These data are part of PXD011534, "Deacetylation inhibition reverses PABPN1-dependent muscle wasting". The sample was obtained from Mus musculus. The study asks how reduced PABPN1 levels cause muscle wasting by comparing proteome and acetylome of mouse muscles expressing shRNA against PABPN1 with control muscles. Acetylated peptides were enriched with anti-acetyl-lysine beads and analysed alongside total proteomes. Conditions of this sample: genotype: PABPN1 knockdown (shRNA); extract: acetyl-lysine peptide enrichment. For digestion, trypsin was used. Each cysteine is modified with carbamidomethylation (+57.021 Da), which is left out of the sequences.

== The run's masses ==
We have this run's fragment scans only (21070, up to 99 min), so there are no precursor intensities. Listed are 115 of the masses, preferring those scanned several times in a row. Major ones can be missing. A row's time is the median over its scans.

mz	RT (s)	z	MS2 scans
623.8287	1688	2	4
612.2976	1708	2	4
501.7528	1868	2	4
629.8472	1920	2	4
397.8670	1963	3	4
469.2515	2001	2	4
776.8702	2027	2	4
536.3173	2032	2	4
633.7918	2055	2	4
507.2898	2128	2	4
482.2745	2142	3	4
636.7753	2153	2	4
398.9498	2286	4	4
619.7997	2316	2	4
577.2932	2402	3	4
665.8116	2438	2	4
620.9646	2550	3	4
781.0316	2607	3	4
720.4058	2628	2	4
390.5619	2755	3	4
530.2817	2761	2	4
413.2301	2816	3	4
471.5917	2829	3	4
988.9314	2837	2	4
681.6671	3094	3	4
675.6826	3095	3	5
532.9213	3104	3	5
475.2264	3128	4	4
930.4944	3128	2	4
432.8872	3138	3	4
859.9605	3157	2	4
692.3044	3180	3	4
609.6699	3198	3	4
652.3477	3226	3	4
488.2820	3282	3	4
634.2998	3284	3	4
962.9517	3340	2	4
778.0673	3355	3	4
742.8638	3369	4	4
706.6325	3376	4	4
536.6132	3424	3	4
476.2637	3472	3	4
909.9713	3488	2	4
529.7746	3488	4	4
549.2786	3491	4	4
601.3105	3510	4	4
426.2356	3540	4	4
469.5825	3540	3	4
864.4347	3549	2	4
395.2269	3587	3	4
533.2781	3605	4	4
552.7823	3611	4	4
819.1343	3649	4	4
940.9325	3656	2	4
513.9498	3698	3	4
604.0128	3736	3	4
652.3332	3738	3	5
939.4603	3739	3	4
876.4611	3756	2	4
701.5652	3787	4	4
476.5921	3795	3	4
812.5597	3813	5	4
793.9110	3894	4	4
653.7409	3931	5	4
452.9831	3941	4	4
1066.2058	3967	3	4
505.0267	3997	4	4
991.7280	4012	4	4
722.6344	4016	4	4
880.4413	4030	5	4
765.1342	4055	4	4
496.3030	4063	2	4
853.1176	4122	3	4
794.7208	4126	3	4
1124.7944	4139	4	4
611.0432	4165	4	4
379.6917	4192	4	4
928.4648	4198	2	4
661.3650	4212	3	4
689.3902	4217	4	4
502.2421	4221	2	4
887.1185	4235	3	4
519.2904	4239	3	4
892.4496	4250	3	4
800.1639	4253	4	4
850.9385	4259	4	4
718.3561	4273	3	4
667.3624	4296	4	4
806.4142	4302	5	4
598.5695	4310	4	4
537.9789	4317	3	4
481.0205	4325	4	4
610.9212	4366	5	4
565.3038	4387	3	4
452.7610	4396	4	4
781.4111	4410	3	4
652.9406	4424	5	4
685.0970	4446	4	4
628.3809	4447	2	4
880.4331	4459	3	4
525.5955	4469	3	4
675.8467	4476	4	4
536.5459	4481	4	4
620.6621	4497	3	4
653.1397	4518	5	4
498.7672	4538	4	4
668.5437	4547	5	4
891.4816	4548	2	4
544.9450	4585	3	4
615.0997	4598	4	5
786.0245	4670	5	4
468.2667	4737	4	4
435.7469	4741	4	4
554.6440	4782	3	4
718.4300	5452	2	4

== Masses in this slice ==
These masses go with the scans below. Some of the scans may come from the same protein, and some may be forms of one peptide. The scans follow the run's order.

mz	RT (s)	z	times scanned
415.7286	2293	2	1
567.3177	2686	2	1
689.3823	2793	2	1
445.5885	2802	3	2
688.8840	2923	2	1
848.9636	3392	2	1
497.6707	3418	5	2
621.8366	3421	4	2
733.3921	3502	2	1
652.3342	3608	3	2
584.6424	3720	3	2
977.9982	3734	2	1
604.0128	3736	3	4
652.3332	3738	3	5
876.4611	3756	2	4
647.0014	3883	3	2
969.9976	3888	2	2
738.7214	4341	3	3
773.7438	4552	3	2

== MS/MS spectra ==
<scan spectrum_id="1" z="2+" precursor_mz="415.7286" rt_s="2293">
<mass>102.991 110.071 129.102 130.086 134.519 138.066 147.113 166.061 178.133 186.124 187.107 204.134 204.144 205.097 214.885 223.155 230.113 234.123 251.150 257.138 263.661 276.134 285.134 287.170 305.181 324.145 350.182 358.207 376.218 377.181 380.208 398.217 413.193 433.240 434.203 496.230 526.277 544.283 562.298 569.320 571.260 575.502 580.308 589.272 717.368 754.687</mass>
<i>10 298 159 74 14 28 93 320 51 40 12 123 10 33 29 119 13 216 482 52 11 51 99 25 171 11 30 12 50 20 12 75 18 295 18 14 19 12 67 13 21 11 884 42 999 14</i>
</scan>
Fragment matches:
147.113: y1
204.134: y2
305.181: y3
376.218: y4
433.240: y5
580.308: y6
717.368: y7
251.150: b2
398.217: b3
526.277: b5
129.102: y1-18
130.086: y1-17
186.124: y2-18
187.107: y2-17
287.170: y3-18
358.207: y4-18
562.298: y6-18
350.182: y7-18(2+)
380.208: b3-18
223.155: a2
205.097: internal FG
230.113: internal GAT
257.138: internal HF-28
276.134: internal FGA
285.134: internal HF
377.181: internal FGAT
413.193: internal HFGA
110.071: imm H
Proposed peptide: IHFGATGK [99%]
Source protein: Myosin-4 (Myh4, Q5SX39) (or a close relative)

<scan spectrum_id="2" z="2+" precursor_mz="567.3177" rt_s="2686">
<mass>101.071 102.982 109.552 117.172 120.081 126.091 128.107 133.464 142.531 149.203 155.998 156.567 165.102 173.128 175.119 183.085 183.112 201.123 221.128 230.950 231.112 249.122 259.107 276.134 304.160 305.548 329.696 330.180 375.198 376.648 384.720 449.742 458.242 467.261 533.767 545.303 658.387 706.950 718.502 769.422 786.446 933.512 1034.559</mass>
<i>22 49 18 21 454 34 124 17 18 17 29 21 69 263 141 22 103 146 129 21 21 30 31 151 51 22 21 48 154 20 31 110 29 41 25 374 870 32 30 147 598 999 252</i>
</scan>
Fragment matches:
175.119: y1
304.160: y2
375.198: y3
545.303: y4
658.387: y5
329.696: y5(2+)
786.446: y6
933.512: y7
467.261: y7(2+)
1034.559: y8
201.123: b2
769.422: y6-17
384.720: y6-18(2+)
183.112: b2-18
330.180: b3-18
458.242: b4-18
173.128: a2
221.128: internal TF-28
231.112: internal TF-18
249.122: internal TF
276.134: internal FQ
101.071: imm Q
120.081: imm F
126.091: imm K(ac)-17
Proposed peptide: VTFQLK[Acetyl]AER [99%]
Source protein: Myosin-4 (Myh4, Q5SX39) (or a close relative)

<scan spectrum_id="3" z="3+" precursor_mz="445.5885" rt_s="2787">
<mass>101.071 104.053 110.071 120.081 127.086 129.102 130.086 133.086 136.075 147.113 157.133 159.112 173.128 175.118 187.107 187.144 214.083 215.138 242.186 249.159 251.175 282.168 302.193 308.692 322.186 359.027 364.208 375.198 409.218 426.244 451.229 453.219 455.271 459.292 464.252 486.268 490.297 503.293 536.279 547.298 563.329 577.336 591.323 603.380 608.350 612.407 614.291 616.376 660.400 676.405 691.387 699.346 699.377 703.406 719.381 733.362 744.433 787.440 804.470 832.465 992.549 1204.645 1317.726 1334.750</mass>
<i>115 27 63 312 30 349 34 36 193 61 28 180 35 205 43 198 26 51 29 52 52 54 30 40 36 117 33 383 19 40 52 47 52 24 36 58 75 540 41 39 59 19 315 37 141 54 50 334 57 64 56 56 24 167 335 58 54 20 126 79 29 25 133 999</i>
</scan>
Fragment matches:
175.118: y1
375.198: y3
503.293: y4
616.376: y5
308.692: y5(2+)
744.433: y6
992.549: y8
591.323: b5
719.381: b6
832.465: b7
486.268: y4-17
364.208: y6-17(2+)
426.244: b4-18
563.329: a5
691.387: a6
804.470: a7
1334.750: prec
101.071: imm Q
120.081: imm F
Proposed peptide: SRVTFQLKAER [98%]
Source protein: Myosin-4 (Myh4, Q5SX39) (or a close relative)

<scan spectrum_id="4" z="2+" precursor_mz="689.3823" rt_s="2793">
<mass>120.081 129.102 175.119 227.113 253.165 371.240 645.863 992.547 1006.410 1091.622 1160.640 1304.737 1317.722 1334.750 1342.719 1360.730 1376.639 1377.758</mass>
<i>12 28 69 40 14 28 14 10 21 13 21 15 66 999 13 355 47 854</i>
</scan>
Fragment matches: none made
Proposed peptide: none found

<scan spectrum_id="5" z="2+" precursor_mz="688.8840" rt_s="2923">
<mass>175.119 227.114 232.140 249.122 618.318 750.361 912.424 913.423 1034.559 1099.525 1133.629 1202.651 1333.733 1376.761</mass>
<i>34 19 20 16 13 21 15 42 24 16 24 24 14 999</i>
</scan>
Fragment matches:
175.119: y1
1034.559: y8
1133.629: y9
1202.651: b10
227.114: b2-17
1376.761: prec
Proposed peptide: SRVTFQLK[Acetyl]AER [90%]
Source protein: Myosin-4 (Myh4, Q5SX39) (or a close relative)

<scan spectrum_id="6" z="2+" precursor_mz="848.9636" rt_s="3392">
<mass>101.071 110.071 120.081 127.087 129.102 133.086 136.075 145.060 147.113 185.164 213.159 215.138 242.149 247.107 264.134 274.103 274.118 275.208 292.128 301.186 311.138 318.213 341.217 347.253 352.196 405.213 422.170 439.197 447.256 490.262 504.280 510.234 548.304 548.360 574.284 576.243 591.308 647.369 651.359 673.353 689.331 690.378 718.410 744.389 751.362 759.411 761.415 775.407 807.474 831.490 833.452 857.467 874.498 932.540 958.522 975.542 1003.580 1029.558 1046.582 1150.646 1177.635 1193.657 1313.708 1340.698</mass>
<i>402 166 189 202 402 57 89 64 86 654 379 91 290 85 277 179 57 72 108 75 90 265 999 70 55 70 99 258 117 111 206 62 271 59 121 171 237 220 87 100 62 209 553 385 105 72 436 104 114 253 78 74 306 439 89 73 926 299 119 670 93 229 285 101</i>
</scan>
Fragment matches:
147.113: y1
318.213: y2
490.262: y4
591.308: y5
690.378: y6
761.415: y7
874.498: y8
975.542: y9
1046.582: y10
1193.657: y11
213.159: b2
341.217: b3
504.280: b4
129.102: y1-18
301.186: y2-17
574.284: y5-17
673.353: y6-17
744.389: y7-17
857.467: y8-17
958.522: y9-17
1029.558: y10-17
185.164: a2
215.138: internal TI
242.149: internal IQ
264.134: internal QY-28
274.103: internal TGD
292.128: internal QY
311.138: internal YF
405.213: internal IQY
439.197: internal QYF
510.234: internal QYFA
101.071: imm Q
120.081: imm F
136.075: imm Y
Proposed peptide: VIQYFATIAVTGDK[Carbamyl]K [90%]
Source protein: Myosin-4 (Myh4, Q5SX39) (or a close relative)

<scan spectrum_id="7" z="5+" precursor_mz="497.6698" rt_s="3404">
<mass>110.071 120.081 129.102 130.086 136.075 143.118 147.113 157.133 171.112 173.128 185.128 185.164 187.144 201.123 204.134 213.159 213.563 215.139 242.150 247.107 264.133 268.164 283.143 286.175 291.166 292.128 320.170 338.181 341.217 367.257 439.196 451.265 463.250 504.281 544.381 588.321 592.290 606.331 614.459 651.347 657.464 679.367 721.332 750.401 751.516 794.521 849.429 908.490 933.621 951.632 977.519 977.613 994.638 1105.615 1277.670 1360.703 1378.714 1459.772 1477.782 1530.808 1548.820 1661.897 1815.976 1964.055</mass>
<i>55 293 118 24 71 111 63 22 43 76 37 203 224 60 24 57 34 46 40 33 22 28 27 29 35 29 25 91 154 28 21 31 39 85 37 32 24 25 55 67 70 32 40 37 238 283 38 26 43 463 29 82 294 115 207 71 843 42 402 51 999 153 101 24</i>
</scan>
Compared with scan 6, this peptide measures about 787.40 Da heavier. Recurring here: that scan's b2, b3, b4 and y1. Shifted by that mass: that scan's y2 to 1105.615 (y10 here), y4 to 1277.670 (y12 here), y5 to 1378.714 (y13 here), y6 to 1477.782 (y14 here), y7 to 1548.820 (y15 here).
Fragment matches:
147.113: y1
204.134: y2
291.166: y3
463.250: y5
592.290: y6
721.332: y7
849.429: y8
977.519: y9
1105.615: y10
1277.670: y12
1378.714: y13
1477.782: y14
1548.820: y15
1661.897: y16
588.321: y17(3+)
213.159: b2
341.217: b3
504.281: b4
651.347: b5
129.102: y1-18
130.086: y1-17
1360.703: y13-18
1459.772: y14-18
1530.808: y15-18
1815.976: y18-18
908.490: y18-18(2+)
185.164: a2
143.118: internal AV-28
157.133: internal IA-28
171.112: internal AV
173.128: internal VT-28
185.128: internal IA
187.144: internal TI-28
201.123: internal VT
215.139: internal TI
242.150: internal IQ
264.133: internal QY-28
268.164: internal ATI-18
286.175: internal ATI
292.128: internal QY
439.196: internal QYF
120.081: imm F
136.075: imm Y
Proposed peptide: VIQYFATIAVTGDKKKEEATSGK [99%]
Source protein: Myosin-4 (Myh4, Q5SX39) (or a close relative)

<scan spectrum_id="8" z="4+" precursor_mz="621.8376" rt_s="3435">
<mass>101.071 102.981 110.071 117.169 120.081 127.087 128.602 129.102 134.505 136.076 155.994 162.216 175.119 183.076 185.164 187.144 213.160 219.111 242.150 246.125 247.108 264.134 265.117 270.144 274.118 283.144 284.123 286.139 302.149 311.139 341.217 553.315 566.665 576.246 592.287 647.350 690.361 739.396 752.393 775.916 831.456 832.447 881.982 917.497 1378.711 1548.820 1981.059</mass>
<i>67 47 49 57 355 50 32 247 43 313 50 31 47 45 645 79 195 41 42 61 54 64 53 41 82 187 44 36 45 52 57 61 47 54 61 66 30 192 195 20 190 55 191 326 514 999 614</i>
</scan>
Same neutral mass as scan 7, in a different charge state. Recurring here: scan 7's b2, b3, y13 and y15.
Fragment matches:
553.315: y10(2+)
1378.711: y13
739.396: y14(2+)
1548.820: y15
831.456: y16(2+)
881.982: y17(2+)
917.497: y18(2+)
1981.059: y19
213.160: b2
341.217: b3
129.102: y1-18
185.164: a2
219.111: internal FA
242.150: internal IQ
283.144: internal YF-28
311.139: internal YF
101.071: imm Q
120.081: imm F
136.076: imm Y
Proposed peptide: VIQYFATIAVTGDKKKEEATSGK [99%]
Source protein: Myosin-4 (Myh4, Q5SX39) (or a close relative)

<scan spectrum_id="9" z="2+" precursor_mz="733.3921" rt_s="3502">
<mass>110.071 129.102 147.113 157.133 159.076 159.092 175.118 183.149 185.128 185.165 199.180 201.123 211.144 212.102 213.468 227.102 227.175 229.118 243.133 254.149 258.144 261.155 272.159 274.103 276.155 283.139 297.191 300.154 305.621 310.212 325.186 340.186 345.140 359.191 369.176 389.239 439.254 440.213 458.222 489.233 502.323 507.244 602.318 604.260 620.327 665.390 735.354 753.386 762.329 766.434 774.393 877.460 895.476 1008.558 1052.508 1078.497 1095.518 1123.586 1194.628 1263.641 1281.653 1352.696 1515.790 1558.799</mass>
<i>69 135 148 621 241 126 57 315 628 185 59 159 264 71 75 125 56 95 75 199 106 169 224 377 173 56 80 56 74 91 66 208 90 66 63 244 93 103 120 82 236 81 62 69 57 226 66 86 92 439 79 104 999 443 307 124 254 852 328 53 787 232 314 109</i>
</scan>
Fragment matches:
147.113: y1
276.155: y2
389.239: y3
502.323: y4
665.390: y5
766.434: y6
895.476: y7
1008.558: y8
1123.586: y9
1194.628: y10
1281.653: y11
1352.696: y12
185.128: b2
272.159: b3
458.222: b5
129.102: y1-18
258.144: y2-18
877.460: y7-18
1263.641: y11-18
254.149: b3-18
325.186: b4-18
440.213: b5-18
157.133: a2
159.076: internal AS
199.180: internal LL-28
201.123: internal DI-28
227.175: internal LL
229.118: internal DI
243.133: internal IE
274.103: internal SAD
300.154: internal ADI
345.140: internal ASAD
507.244: internal IETY
Proposed peptide: LASADIETYLLEK [99%]
Source protein: Myosin-4 (Myh4, Q5SX39) (or a close relative)

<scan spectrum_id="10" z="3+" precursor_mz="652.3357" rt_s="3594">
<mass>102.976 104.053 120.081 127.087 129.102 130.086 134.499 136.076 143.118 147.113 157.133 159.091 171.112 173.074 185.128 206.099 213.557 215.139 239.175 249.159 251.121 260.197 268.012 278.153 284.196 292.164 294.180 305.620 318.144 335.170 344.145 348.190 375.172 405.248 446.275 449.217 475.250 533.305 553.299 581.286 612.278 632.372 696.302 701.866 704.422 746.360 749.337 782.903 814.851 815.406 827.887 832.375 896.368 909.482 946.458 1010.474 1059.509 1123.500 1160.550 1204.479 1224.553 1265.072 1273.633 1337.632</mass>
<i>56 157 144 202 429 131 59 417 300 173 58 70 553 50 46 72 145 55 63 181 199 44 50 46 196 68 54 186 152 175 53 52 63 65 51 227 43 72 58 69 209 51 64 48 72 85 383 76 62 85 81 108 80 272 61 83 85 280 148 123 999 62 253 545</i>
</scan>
Fragment matches:
147.113: y1
278.153: y2
449.217: y4
612.278: y5
749.337: y6
375.172: y6(2+)
896.368: y7
1123.500: y10
1224.553: y11
1337.632: y12
171.112: b2
284.196: b3
129.102: y1-18
130.086: y1-17
832.375: y7-64
1059.509: y10-64
1160.550: y11-64
1273.633: y12-64
143.118: a2
157.133: internal AI-28
185.128: internal AI
215.139: internal LT
348.190: internal AIY
104.053: imm M
136.076: imm Y
Proposed peptide: VAIYK[Acetyl]LTGAVM[Oxidation]HYGNMK via the M+1 peak [99%]
Source protein: Myosin-4 (Myh4, Q5SX39)

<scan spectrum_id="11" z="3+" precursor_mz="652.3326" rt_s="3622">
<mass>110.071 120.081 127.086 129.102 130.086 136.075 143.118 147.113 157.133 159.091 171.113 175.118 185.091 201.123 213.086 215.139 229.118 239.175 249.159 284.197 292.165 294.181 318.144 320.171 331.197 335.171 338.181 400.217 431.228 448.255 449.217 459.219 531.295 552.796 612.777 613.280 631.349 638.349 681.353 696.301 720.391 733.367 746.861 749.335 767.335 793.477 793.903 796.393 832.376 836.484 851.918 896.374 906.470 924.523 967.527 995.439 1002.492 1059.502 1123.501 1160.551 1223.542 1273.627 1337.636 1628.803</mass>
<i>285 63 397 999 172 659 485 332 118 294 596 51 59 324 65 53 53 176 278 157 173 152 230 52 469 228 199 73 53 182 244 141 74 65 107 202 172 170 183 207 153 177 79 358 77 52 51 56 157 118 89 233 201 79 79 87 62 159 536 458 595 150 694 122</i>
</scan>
Fragment matches:
147.113: y1
449.217: y4
749.335: y6
896.374: y7
995.439: y8
1123.501: y10
612.777: y11(2+)
1337.636: y12
171.113: b2
284.197: b3
129.102: y1-18
130.086: y1-17
832.376: y7-64
1059.502: y10-64
1160.551: y11-64
1273.627: y12-64
143.118: a2
110.071: imm H
136.075: imm Y
613.280: y11(2+)+i
Proposed peptide: VAIYK[Acetyl]LTGAVM[Oxidation]HYGNMK via the M+1 peak [99%]
Source protein: Myosin-4 (Myh4, Q5SX39)

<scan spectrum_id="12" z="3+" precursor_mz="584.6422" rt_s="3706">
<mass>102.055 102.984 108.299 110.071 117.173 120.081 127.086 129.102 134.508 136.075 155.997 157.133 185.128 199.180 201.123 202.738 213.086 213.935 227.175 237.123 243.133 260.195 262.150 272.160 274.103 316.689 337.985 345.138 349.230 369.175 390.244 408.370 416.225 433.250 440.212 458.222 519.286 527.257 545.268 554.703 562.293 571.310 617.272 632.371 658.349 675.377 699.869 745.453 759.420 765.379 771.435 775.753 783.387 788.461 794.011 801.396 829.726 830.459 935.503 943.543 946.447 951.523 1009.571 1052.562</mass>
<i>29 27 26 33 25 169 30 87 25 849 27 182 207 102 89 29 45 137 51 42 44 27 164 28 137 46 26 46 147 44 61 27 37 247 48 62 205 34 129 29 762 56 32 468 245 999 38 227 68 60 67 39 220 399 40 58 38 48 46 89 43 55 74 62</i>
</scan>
Relative to scan 9, the neutral mass is about 286.14 Da heavier. The peaks in common include scan 9's b2, b3 and b5. Shifted by that mass: that scan's y1 to 433.250 (y3 here), y2 to 562.293 (y4 here), y3 to 675.377 (y5 here), y4 to 788.461 (y6 here), y5 to 951.523 (y7 here).
Fragment matches:
262.150: y2
433.250: y3
562.293: y4
675.377: y5
788.461: y6
951.523: y7
1052.562: y8
185.128: b2
272.160: b3
458.222: b5
571.310: b6
801.396: b8
416.225: y3-17
545.268: y4-17
658.349: y5-17
771.435: y6-17
440.212: b5-18
783.387: b8-18
946.447: b9-18
157.133: a2
199.180: internal LL-28
227.175: internal LL
243.133: internal IE
274.103: internal SAD
345.138: internal ASAD
102.055: imm E
136.075: imm Y
Proposed peptide: LASADIETYLLEK[Carbamyl]SR [90%]
Source protein: Myosin-4 (Myh4, Q5SX39) (or a close relative)

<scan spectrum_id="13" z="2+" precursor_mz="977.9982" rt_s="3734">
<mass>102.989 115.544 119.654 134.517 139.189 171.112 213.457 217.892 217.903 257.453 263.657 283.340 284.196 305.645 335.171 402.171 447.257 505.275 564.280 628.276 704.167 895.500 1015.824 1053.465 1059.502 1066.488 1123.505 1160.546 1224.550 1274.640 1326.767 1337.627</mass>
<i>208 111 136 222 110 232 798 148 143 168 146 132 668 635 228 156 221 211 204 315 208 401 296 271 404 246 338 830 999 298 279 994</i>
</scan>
Fragment matches:
628.276: y5
1066.488: y9
1123.505: y10
1224.550: y11
1337.627: y12
171.112: b2
284.196: b3
447.257: b4
564.280: y5-64
1059.502: y10-64
1160.546: y11-64
Proposed peptide: VAIYK[Acetyl]LTGAVMHYGNM[Oxidation]K via the M+1 peak [90%]; or VAIYK[Acetyl]LTGAVM[Oxidation]HYGNMK via the M+1 peak [5%]
The site of the modification is ambiguous.
Source protein: Myosin-4 (Myh4, Q5SX39)

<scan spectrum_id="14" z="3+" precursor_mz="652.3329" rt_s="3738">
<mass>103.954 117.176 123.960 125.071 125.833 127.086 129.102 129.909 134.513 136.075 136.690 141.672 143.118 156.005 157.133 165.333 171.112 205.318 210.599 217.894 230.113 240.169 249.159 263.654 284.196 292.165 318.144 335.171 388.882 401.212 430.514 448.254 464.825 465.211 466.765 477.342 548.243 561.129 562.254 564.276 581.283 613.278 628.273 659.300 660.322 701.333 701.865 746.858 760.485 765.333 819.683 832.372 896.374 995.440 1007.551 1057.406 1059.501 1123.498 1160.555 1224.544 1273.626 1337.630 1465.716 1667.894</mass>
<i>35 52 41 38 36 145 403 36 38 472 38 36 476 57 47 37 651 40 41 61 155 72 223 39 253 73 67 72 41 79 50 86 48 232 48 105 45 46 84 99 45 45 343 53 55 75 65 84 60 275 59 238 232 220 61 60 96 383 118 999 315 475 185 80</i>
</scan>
Fragment matches:
465.211: y4
628.273: y5
765.333: y6
896.374: y7
995.440: y8
1123.498: y10
562.254: y10(2+)
1224.544: y11
1337.630: y12
171.112: b2
284.196: b3
129.102: y1-18
401.212: y4-64
564.276: y5-64
701.333: y6-64
832.372: y7-64
1059.501: y10-64
1160.555: y11-64
1273.626: y12-64
143.118: a2
230.113: internal TGA
136.075: imm Y
Proposed peptide: VAIYK[Acetyl]LTGAVMHYGNM[Oxidation]K via the M+1 peak [99%]
Source protein: Myosin-4 (Myh4, Q5SX39)

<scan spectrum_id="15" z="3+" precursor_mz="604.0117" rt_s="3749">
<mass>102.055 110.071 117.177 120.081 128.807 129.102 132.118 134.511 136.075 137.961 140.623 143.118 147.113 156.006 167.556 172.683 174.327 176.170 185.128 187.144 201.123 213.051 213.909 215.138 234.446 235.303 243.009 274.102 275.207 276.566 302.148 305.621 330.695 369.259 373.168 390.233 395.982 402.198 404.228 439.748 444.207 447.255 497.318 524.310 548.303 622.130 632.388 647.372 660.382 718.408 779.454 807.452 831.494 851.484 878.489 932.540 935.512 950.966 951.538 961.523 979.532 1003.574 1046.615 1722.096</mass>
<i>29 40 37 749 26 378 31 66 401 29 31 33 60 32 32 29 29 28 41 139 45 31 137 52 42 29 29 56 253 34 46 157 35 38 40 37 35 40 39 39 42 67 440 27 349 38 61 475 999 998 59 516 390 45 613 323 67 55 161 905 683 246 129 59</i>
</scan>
Fragment matches:
147.113: y1
275.207: y2
390.233: y3
447.255: y4
548.303: y5
647.372: y6
718.408: y7
831.494: y8
932.540: y9
1003.574: y10
369.259: b3
497.318: b4
660.382: b5
330.695: b5(2+)
807.452: b6
404.228: b6(2+)
878.489: b7
439.748: b7(2+)
979.532: b8
129.102: y1-18
120.081: b2-17(2+)
961.523: b8-18
632.388: a5
779.454: a6
951.538: a8
185.128: internal IA
187.144: internal TI-28
201.123: internal VT
215.138: internal TI
274.102: internal TGD
373.168: internal VTGD
402.198: internal TGDK
136.075: imm Y
Proposed peptide: RVIQYFATIAVTGDKK [99%]
Source protein: Myosin-4 (Myh4, Q5SX39) (or a close relative)

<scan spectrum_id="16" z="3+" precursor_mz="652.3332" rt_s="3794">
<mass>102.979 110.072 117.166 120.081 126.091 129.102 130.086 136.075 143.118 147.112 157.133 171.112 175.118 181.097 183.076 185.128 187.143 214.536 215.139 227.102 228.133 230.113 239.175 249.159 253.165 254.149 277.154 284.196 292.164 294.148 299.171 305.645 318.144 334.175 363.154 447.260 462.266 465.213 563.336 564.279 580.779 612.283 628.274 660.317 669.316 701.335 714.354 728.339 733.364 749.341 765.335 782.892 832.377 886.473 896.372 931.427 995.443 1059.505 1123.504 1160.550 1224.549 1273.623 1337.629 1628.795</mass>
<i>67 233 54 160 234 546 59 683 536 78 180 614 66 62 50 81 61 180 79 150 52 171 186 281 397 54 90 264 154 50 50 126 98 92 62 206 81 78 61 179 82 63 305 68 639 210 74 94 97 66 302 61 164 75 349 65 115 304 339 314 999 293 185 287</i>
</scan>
Fragment matches:
147.112: y1
294.148: y2
465.213: y4
628.274: y5
765.335: y6
896.372: y7
995.443: y8
1123.504: y10
1224.549: y11
1337.629: y12
669.316: y12(2+)
171.112: b2
284.196: b3
447.260: b4
129.102: y1-18
130.086: y1-17
564.279: y5-64
701.335: y6-64
832.377: y7-64
1059.505: y10-64
1160.550: y11-64
660.317: y12-18(2+)
143.118: a2
157.133: internal AI-28
185.128: internal AI
187.143: internal LT-28
215.139: internal LT
228.133: internal GAV
230.113: internal TGA
249.159: internal IY-28
277.154: internal IY
334.175: internal YK[Acetyl]
110.072: imm H
126.091: imm K(ac)-17
136.075: imm Y
Proposed peptide: VAIYK[Acetyl]LTGAVMHYGNM[Oxidation]K via the M+1 peak [99%]
Source protein: Myosin-4 (Myh4, Q5SX39)

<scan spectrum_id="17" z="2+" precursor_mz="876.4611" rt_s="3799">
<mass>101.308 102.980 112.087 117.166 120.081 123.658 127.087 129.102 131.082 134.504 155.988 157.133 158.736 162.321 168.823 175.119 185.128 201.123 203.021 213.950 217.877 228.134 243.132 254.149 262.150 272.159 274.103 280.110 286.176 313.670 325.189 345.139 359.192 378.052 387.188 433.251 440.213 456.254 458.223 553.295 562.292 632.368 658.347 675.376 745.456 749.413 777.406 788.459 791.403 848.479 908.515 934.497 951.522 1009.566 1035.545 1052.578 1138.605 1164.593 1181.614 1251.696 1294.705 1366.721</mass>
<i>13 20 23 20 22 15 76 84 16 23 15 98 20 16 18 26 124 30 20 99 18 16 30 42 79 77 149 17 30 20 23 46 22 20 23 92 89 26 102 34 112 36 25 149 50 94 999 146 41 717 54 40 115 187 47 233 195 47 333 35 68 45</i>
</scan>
Same neutral mass as scan 12, at another charge, but 2 min later. Recurring here: that scan's b5, y2, y3, y4, y5, y6, y7 and y8.
Fragment matches:
175.119: y1
262.150: y2
433.251: y3
562.292: y4
675.376: y5
788.459: y6
951.522: y7
1052.578: y8
1181.614: y9
1294.705: y10
185.128: b2
272.159: b3
458.223: b5
658.347: y5-17
934.497: y7-17
1035.545: y8-17
1164.593: y9-17
254.149: b3-18
325.189: b4-18
440.213: b5-18
553.295: b6-18
157.133: a2
274.103: internal SAD
345.139: internal ASAD
387.188: internal SADI
112.087: imm R-17
Proposed peptide: LASADIETYLLEK[Carbamyl]SR [90%]
Source protein: Myosin-4 (Myh4, Q5SX39) (or a close relative)

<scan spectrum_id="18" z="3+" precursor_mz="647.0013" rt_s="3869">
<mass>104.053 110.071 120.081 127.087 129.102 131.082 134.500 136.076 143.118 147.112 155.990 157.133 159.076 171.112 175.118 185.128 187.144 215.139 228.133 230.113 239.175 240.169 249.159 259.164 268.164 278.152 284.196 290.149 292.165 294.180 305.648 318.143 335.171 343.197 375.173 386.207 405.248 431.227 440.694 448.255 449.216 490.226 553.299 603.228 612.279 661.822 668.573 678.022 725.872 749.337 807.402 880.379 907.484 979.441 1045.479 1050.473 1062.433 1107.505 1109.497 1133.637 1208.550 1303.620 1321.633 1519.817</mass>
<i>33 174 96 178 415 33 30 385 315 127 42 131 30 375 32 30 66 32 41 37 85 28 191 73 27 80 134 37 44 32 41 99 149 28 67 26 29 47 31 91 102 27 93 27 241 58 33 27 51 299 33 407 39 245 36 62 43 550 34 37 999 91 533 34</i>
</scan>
Fragment matches:
147.112: y1
278.152: y2
449.216: y4
612.279: y5
749.337: y6
375.173: y6(2+)
880.379: y7
440.694: y7(2+)
979.441: y8
490.226: y8(2+)
1050.473: y9
1107.505: y10
1208.550: y11
1321.633: y12
171.112: b2
284.196: b3
129.102: y1-18
1303.620: y12-18
143.118: a2
131.082: internal TG-28
157.133: internal AI-28
159.076: internal TG
185.128: internal AI
187.144: internal LT-28
215.139: internal LT
228.133: internal GAV
230.113: internal TGA
343.197: internal LTGA
104.053: imm M
110.071: imm H
136.076: imm Y
Proposed peptide: VAIYK[Acetyl]LTGAVMHYGNMK via the M+1 peak [99%]
Source protein: Myosin-4 (Myh4, Q5SX39)

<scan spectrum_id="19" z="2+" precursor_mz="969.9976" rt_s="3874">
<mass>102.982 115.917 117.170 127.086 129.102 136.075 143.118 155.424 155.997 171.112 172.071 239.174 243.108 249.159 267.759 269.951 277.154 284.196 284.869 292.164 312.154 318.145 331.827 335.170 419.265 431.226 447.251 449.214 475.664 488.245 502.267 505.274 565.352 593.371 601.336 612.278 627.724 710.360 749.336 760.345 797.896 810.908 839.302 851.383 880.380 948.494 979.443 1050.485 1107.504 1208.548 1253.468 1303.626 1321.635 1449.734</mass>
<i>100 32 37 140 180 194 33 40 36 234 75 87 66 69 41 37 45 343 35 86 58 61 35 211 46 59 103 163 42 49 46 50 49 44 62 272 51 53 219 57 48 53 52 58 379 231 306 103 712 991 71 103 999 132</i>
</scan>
Fragment matches:
449.214: y4
612.278: y5
749.336: y6
880.380: y7
979.443: y8
1050.485: y9
1107.504: y10
1208.548: y11
1321.635: y12
171.112: b2
284.196: b3
129.102: y1-18
1303.626: y12-18
143.118: a2
172.071: internal GN
249.159: internal IY-28
277.154: internal IY
136.075: imm Y
Proposed peptide: VAIYK[Acetyl]LTGAVMHYGNMK via the M+1 peak [99%]
Source protein: Myosin-4 (Myh4, Q5SX39)

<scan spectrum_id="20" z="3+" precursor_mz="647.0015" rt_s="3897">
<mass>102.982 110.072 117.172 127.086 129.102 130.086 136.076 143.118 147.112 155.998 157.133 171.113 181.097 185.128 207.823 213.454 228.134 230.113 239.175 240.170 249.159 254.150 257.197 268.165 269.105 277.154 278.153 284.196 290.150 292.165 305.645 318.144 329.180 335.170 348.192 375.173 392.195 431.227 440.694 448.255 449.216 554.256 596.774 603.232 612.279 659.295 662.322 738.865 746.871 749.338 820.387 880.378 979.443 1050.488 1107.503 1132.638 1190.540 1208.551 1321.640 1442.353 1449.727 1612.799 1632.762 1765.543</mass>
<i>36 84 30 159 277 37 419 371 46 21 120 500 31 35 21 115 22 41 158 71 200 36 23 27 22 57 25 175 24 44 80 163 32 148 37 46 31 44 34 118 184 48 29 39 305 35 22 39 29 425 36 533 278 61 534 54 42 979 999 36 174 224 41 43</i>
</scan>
Fragment matches:
147.112: y1
278.153: y2
392.195: y3
449.216: y4
612.279: y5
749.338: y6
375.173: y6(2+)
880.378: y7
440.694: y7(2+)
979.443: y8
1050.488: y9
1107.503: y10
554.256: y10(2+)
1208.551: y11
1321.640: y12
171.113: b2
284.196: b3
129.102: y1-18
130.086: y1-17
1190.540: y11-18
143.118: a2
157.133: internal AI-28
185.128: internal AI
228.134: internal GAV
230.113: internal TGA
249.159: internal IY-28
269.105: internal MH
277.154: internal IY
329.180: internal TGAV
348.192: internal AIY
110.072: imm H
136.076: imm Y
Proposed peptide: VAIYK[Acetyl]LTGAVMHYGNMK via the M+1 peak [99%]
Source protein: Myosin-4 (Myh4, Q5SX39)

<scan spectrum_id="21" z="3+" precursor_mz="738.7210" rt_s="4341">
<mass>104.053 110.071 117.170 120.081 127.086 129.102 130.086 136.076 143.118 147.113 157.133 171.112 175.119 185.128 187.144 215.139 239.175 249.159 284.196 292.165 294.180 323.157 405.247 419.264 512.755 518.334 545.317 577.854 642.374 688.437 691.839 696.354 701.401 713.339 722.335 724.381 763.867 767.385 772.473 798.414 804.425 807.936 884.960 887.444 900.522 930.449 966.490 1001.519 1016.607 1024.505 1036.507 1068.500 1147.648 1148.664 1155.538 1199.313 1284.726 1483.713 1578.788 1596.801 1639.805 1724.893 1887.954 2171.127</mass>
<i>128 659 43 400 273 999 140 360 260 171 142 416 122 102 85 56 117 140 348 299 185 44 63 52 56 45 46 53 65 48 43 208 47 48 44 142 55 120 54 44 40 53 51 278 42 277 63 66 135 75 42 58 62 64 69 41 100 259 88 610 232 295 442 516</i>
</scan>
Fragment matches:
147.113: y1
294.180: y2
724.381: y6
887.444: y7
1024.505: y8
512.755: y8(2+)
1155.538: y9
691.839: y12(2+)
1483.713: y13
1596.801: y14
171.112: b2
284.196: b3
129.102: y1-18
130.086: y1-17
405.247: y3-17
1578.788: y14-18
143.118: a2
157.133: internal AI-28
185.128: internal AI
187.144: internal LT-28
215.139: internal LT
104.053: imm M
110.071: imm H
120.081: imm F
136.076: imm Y
Proposed peptide: VAIYK[Carbamyl]LTGAVMHYGNMKFK [20%]; or VAIYKLTGAVMHYGNMK[Carbamyl]FK [15%]
The site of the modification is ambiguous.
Source protein: Myosin-4 (Myh4, Q5SX39), if the peptide is right

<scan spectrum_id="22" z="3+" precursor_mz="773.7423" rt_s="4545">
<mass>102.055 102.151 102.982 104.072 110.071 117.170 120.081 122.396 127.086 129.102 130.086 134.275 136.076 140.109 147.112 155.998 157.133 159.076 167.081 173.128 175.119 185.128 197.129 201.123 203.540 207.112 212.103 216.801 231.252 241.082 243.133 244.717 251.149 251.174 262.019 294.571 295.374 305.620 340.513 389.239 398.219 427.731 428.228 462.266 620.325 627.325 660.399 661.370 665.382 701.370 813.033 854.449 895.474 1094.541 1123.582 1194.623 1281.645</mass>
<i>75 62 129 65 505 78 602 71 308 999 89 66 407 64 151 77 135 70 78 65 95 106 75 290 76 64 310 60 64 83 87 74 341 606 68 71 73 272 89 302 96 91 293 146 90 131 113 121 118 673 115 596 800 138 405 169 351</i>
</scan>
Against scan 9, this peptide measures about 853.44 Da heavier. The peaks in common include scan 9's y1, y3, y5, y7, y9, y10 and y11.
Fragment matches:
147.112: y1
389.239: y3
665.382: y5
895.474: y7
1123.582: y9
1194.623: y10
1281.645: y11
251.149: b2
398.219: b3
627.325: b6
854.449: b8
427.731: b8(2+)
129.102: y1-18
130.086: y1-17
157.133: internal LA-28
159.076: internal TG
185.128: internal LA
243.133: internal IE
102.055: imm E
110.071: imm H
120.081: imm F
136.076: imm Y
Proposed peptide: IHFGATGK[Acetyl]LASADIETYLLEK [99%]
Source protein: Myosin-4 (Myh4, Q5SX39) (or a close relative)

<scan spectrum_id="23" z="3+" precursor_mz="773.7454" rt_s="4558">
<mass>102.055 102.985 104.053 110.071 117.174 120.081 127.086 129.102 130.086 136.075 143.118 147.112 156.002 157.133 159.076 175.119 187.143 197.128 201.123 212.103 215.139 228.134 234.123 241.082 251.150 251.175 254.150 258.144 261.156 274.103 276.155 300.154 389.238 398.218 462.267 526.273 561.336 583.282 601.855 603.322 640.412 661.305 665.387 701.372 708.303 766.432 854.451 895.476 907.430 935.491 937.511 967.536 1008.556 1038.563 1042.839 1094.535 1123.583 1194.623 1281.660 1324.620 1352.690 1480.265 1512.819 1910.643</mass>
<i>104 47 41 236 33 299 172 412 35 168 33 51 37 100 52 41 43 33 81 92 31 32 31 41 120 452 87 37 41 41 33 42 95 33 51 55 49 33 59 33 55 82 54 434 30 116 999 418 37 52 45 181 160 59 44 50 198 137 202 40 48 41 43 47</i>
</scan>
Same precursor as scan 22 and at about the same time. The peaks in common include scan 22's b8, y1, y3, y5, y7, y9, y10 and y11.
Fragment matches:
147.112: y1
276.155: y2
389.238: y3
665.387: y5
766.432: y6
895.476: y7
1008.556: y8
1123.583: y9
1194.623: y10
1281.660: y11
1352.690: y12
251.150: b2
398.218: b3
526.273: b5
854.451: b8
967.536: b9
1038.563: b10
129.102: y1-18
130.086: y1-17
258.144: y2-18
159.076: internal TG
228.134: internal GK[Acetyl]
274.103: internal SAD
300.154: internal ADI
102.055: imm E
110.071: imm H
120.081: imm F
136.075: imm Y
143.118: imm K(ac)
Proposed peptide: IHFGATGK[Acetyl]LASADIETYLLEK [99%]
Source protein: Myosin-4 (Myh4, Q5SX39) (or a close relative)

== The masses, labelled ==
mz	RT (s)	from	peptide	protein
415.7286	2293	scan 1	IHFGATGK	Myh4 (or a close relative)
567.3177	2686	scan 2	VTFQLK[Acetyl]AER	Myh4 (or a close relative)
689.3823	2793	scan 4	unknown	-
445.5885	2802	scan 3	SRVTFQLKAER	Myh4 (or a close relative)
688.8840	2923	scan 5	SRVTFQLK[Acetyl]AER	Myh4 (or a close relative)
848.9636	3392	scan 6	VIQYFATIAVTGDK[Carbamyl]K	Myh4 (or a close relative)
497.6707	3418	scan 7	VIQYFATIAVTGDKKKEEATSGK	Myh4 (or a close relative)
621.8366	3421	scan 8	VIQYFATIAVTGDKKKEEATSGK	Myh4 (or a close relative)
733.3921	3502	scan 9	LASADIETYLLEK	Myh4 (or a close relative)
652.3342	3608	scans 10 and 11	VAIYK[Acetyl]LTGAVM[Oxidation]HYGNMK via the M+1 peak	Myh4
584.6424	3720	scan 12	LASADIETYLLEK[Carbamyl]SR	Myh4 (or a close relative)
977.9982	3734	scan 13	VAIYK[Acetyl]LTGAVMHYGNM[Oxidation]K via the M+1 peak (site uncertain)	Myh4
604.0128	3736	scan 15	RVIQYFATIAVTGDKK	Myh4 (or a close relative)
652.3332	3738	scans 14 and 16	VAIYK[Acetyl]LTGAVMHYGNM[Oxidation]K via the M+1 peak	Myh4
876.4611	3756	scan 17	LASADIETYLLEK[Carbamyl]SR	Myh4 (or a close relative)
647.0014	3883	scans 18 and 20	VAIYK[Acetyl]LTGAVMHYGNMK via the M+1 peak	Myh4
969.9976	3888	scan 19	VAIYK[Acetyl]LTGAVMHYGNMK via the M+1 peak	Myh4
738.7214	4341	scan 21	VAIYK[Carbamyl]LTGAVMHYGNMKFK (only a guess)	Myh4, if the peptide is right
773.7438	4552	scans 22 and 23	IHFGATGK[Acetyl]LASADIETYLLEK	Myh4 (or a close relative)

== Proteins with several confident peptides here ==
- Scans 1, 2, 3, 5, 6, 7, 8, 9, 10, 11, 12, 13, 14, 15, 16, 17, 18, 19, 20, 22 and 23: 10 peptides of Myosin-4 (Myh4, Q5SX39). These scans cover residues 191-214, 253-284 and 350-366 of its 1939 residues. 9 of the peptides could also come from a close relative. Scan 21 may belong here too.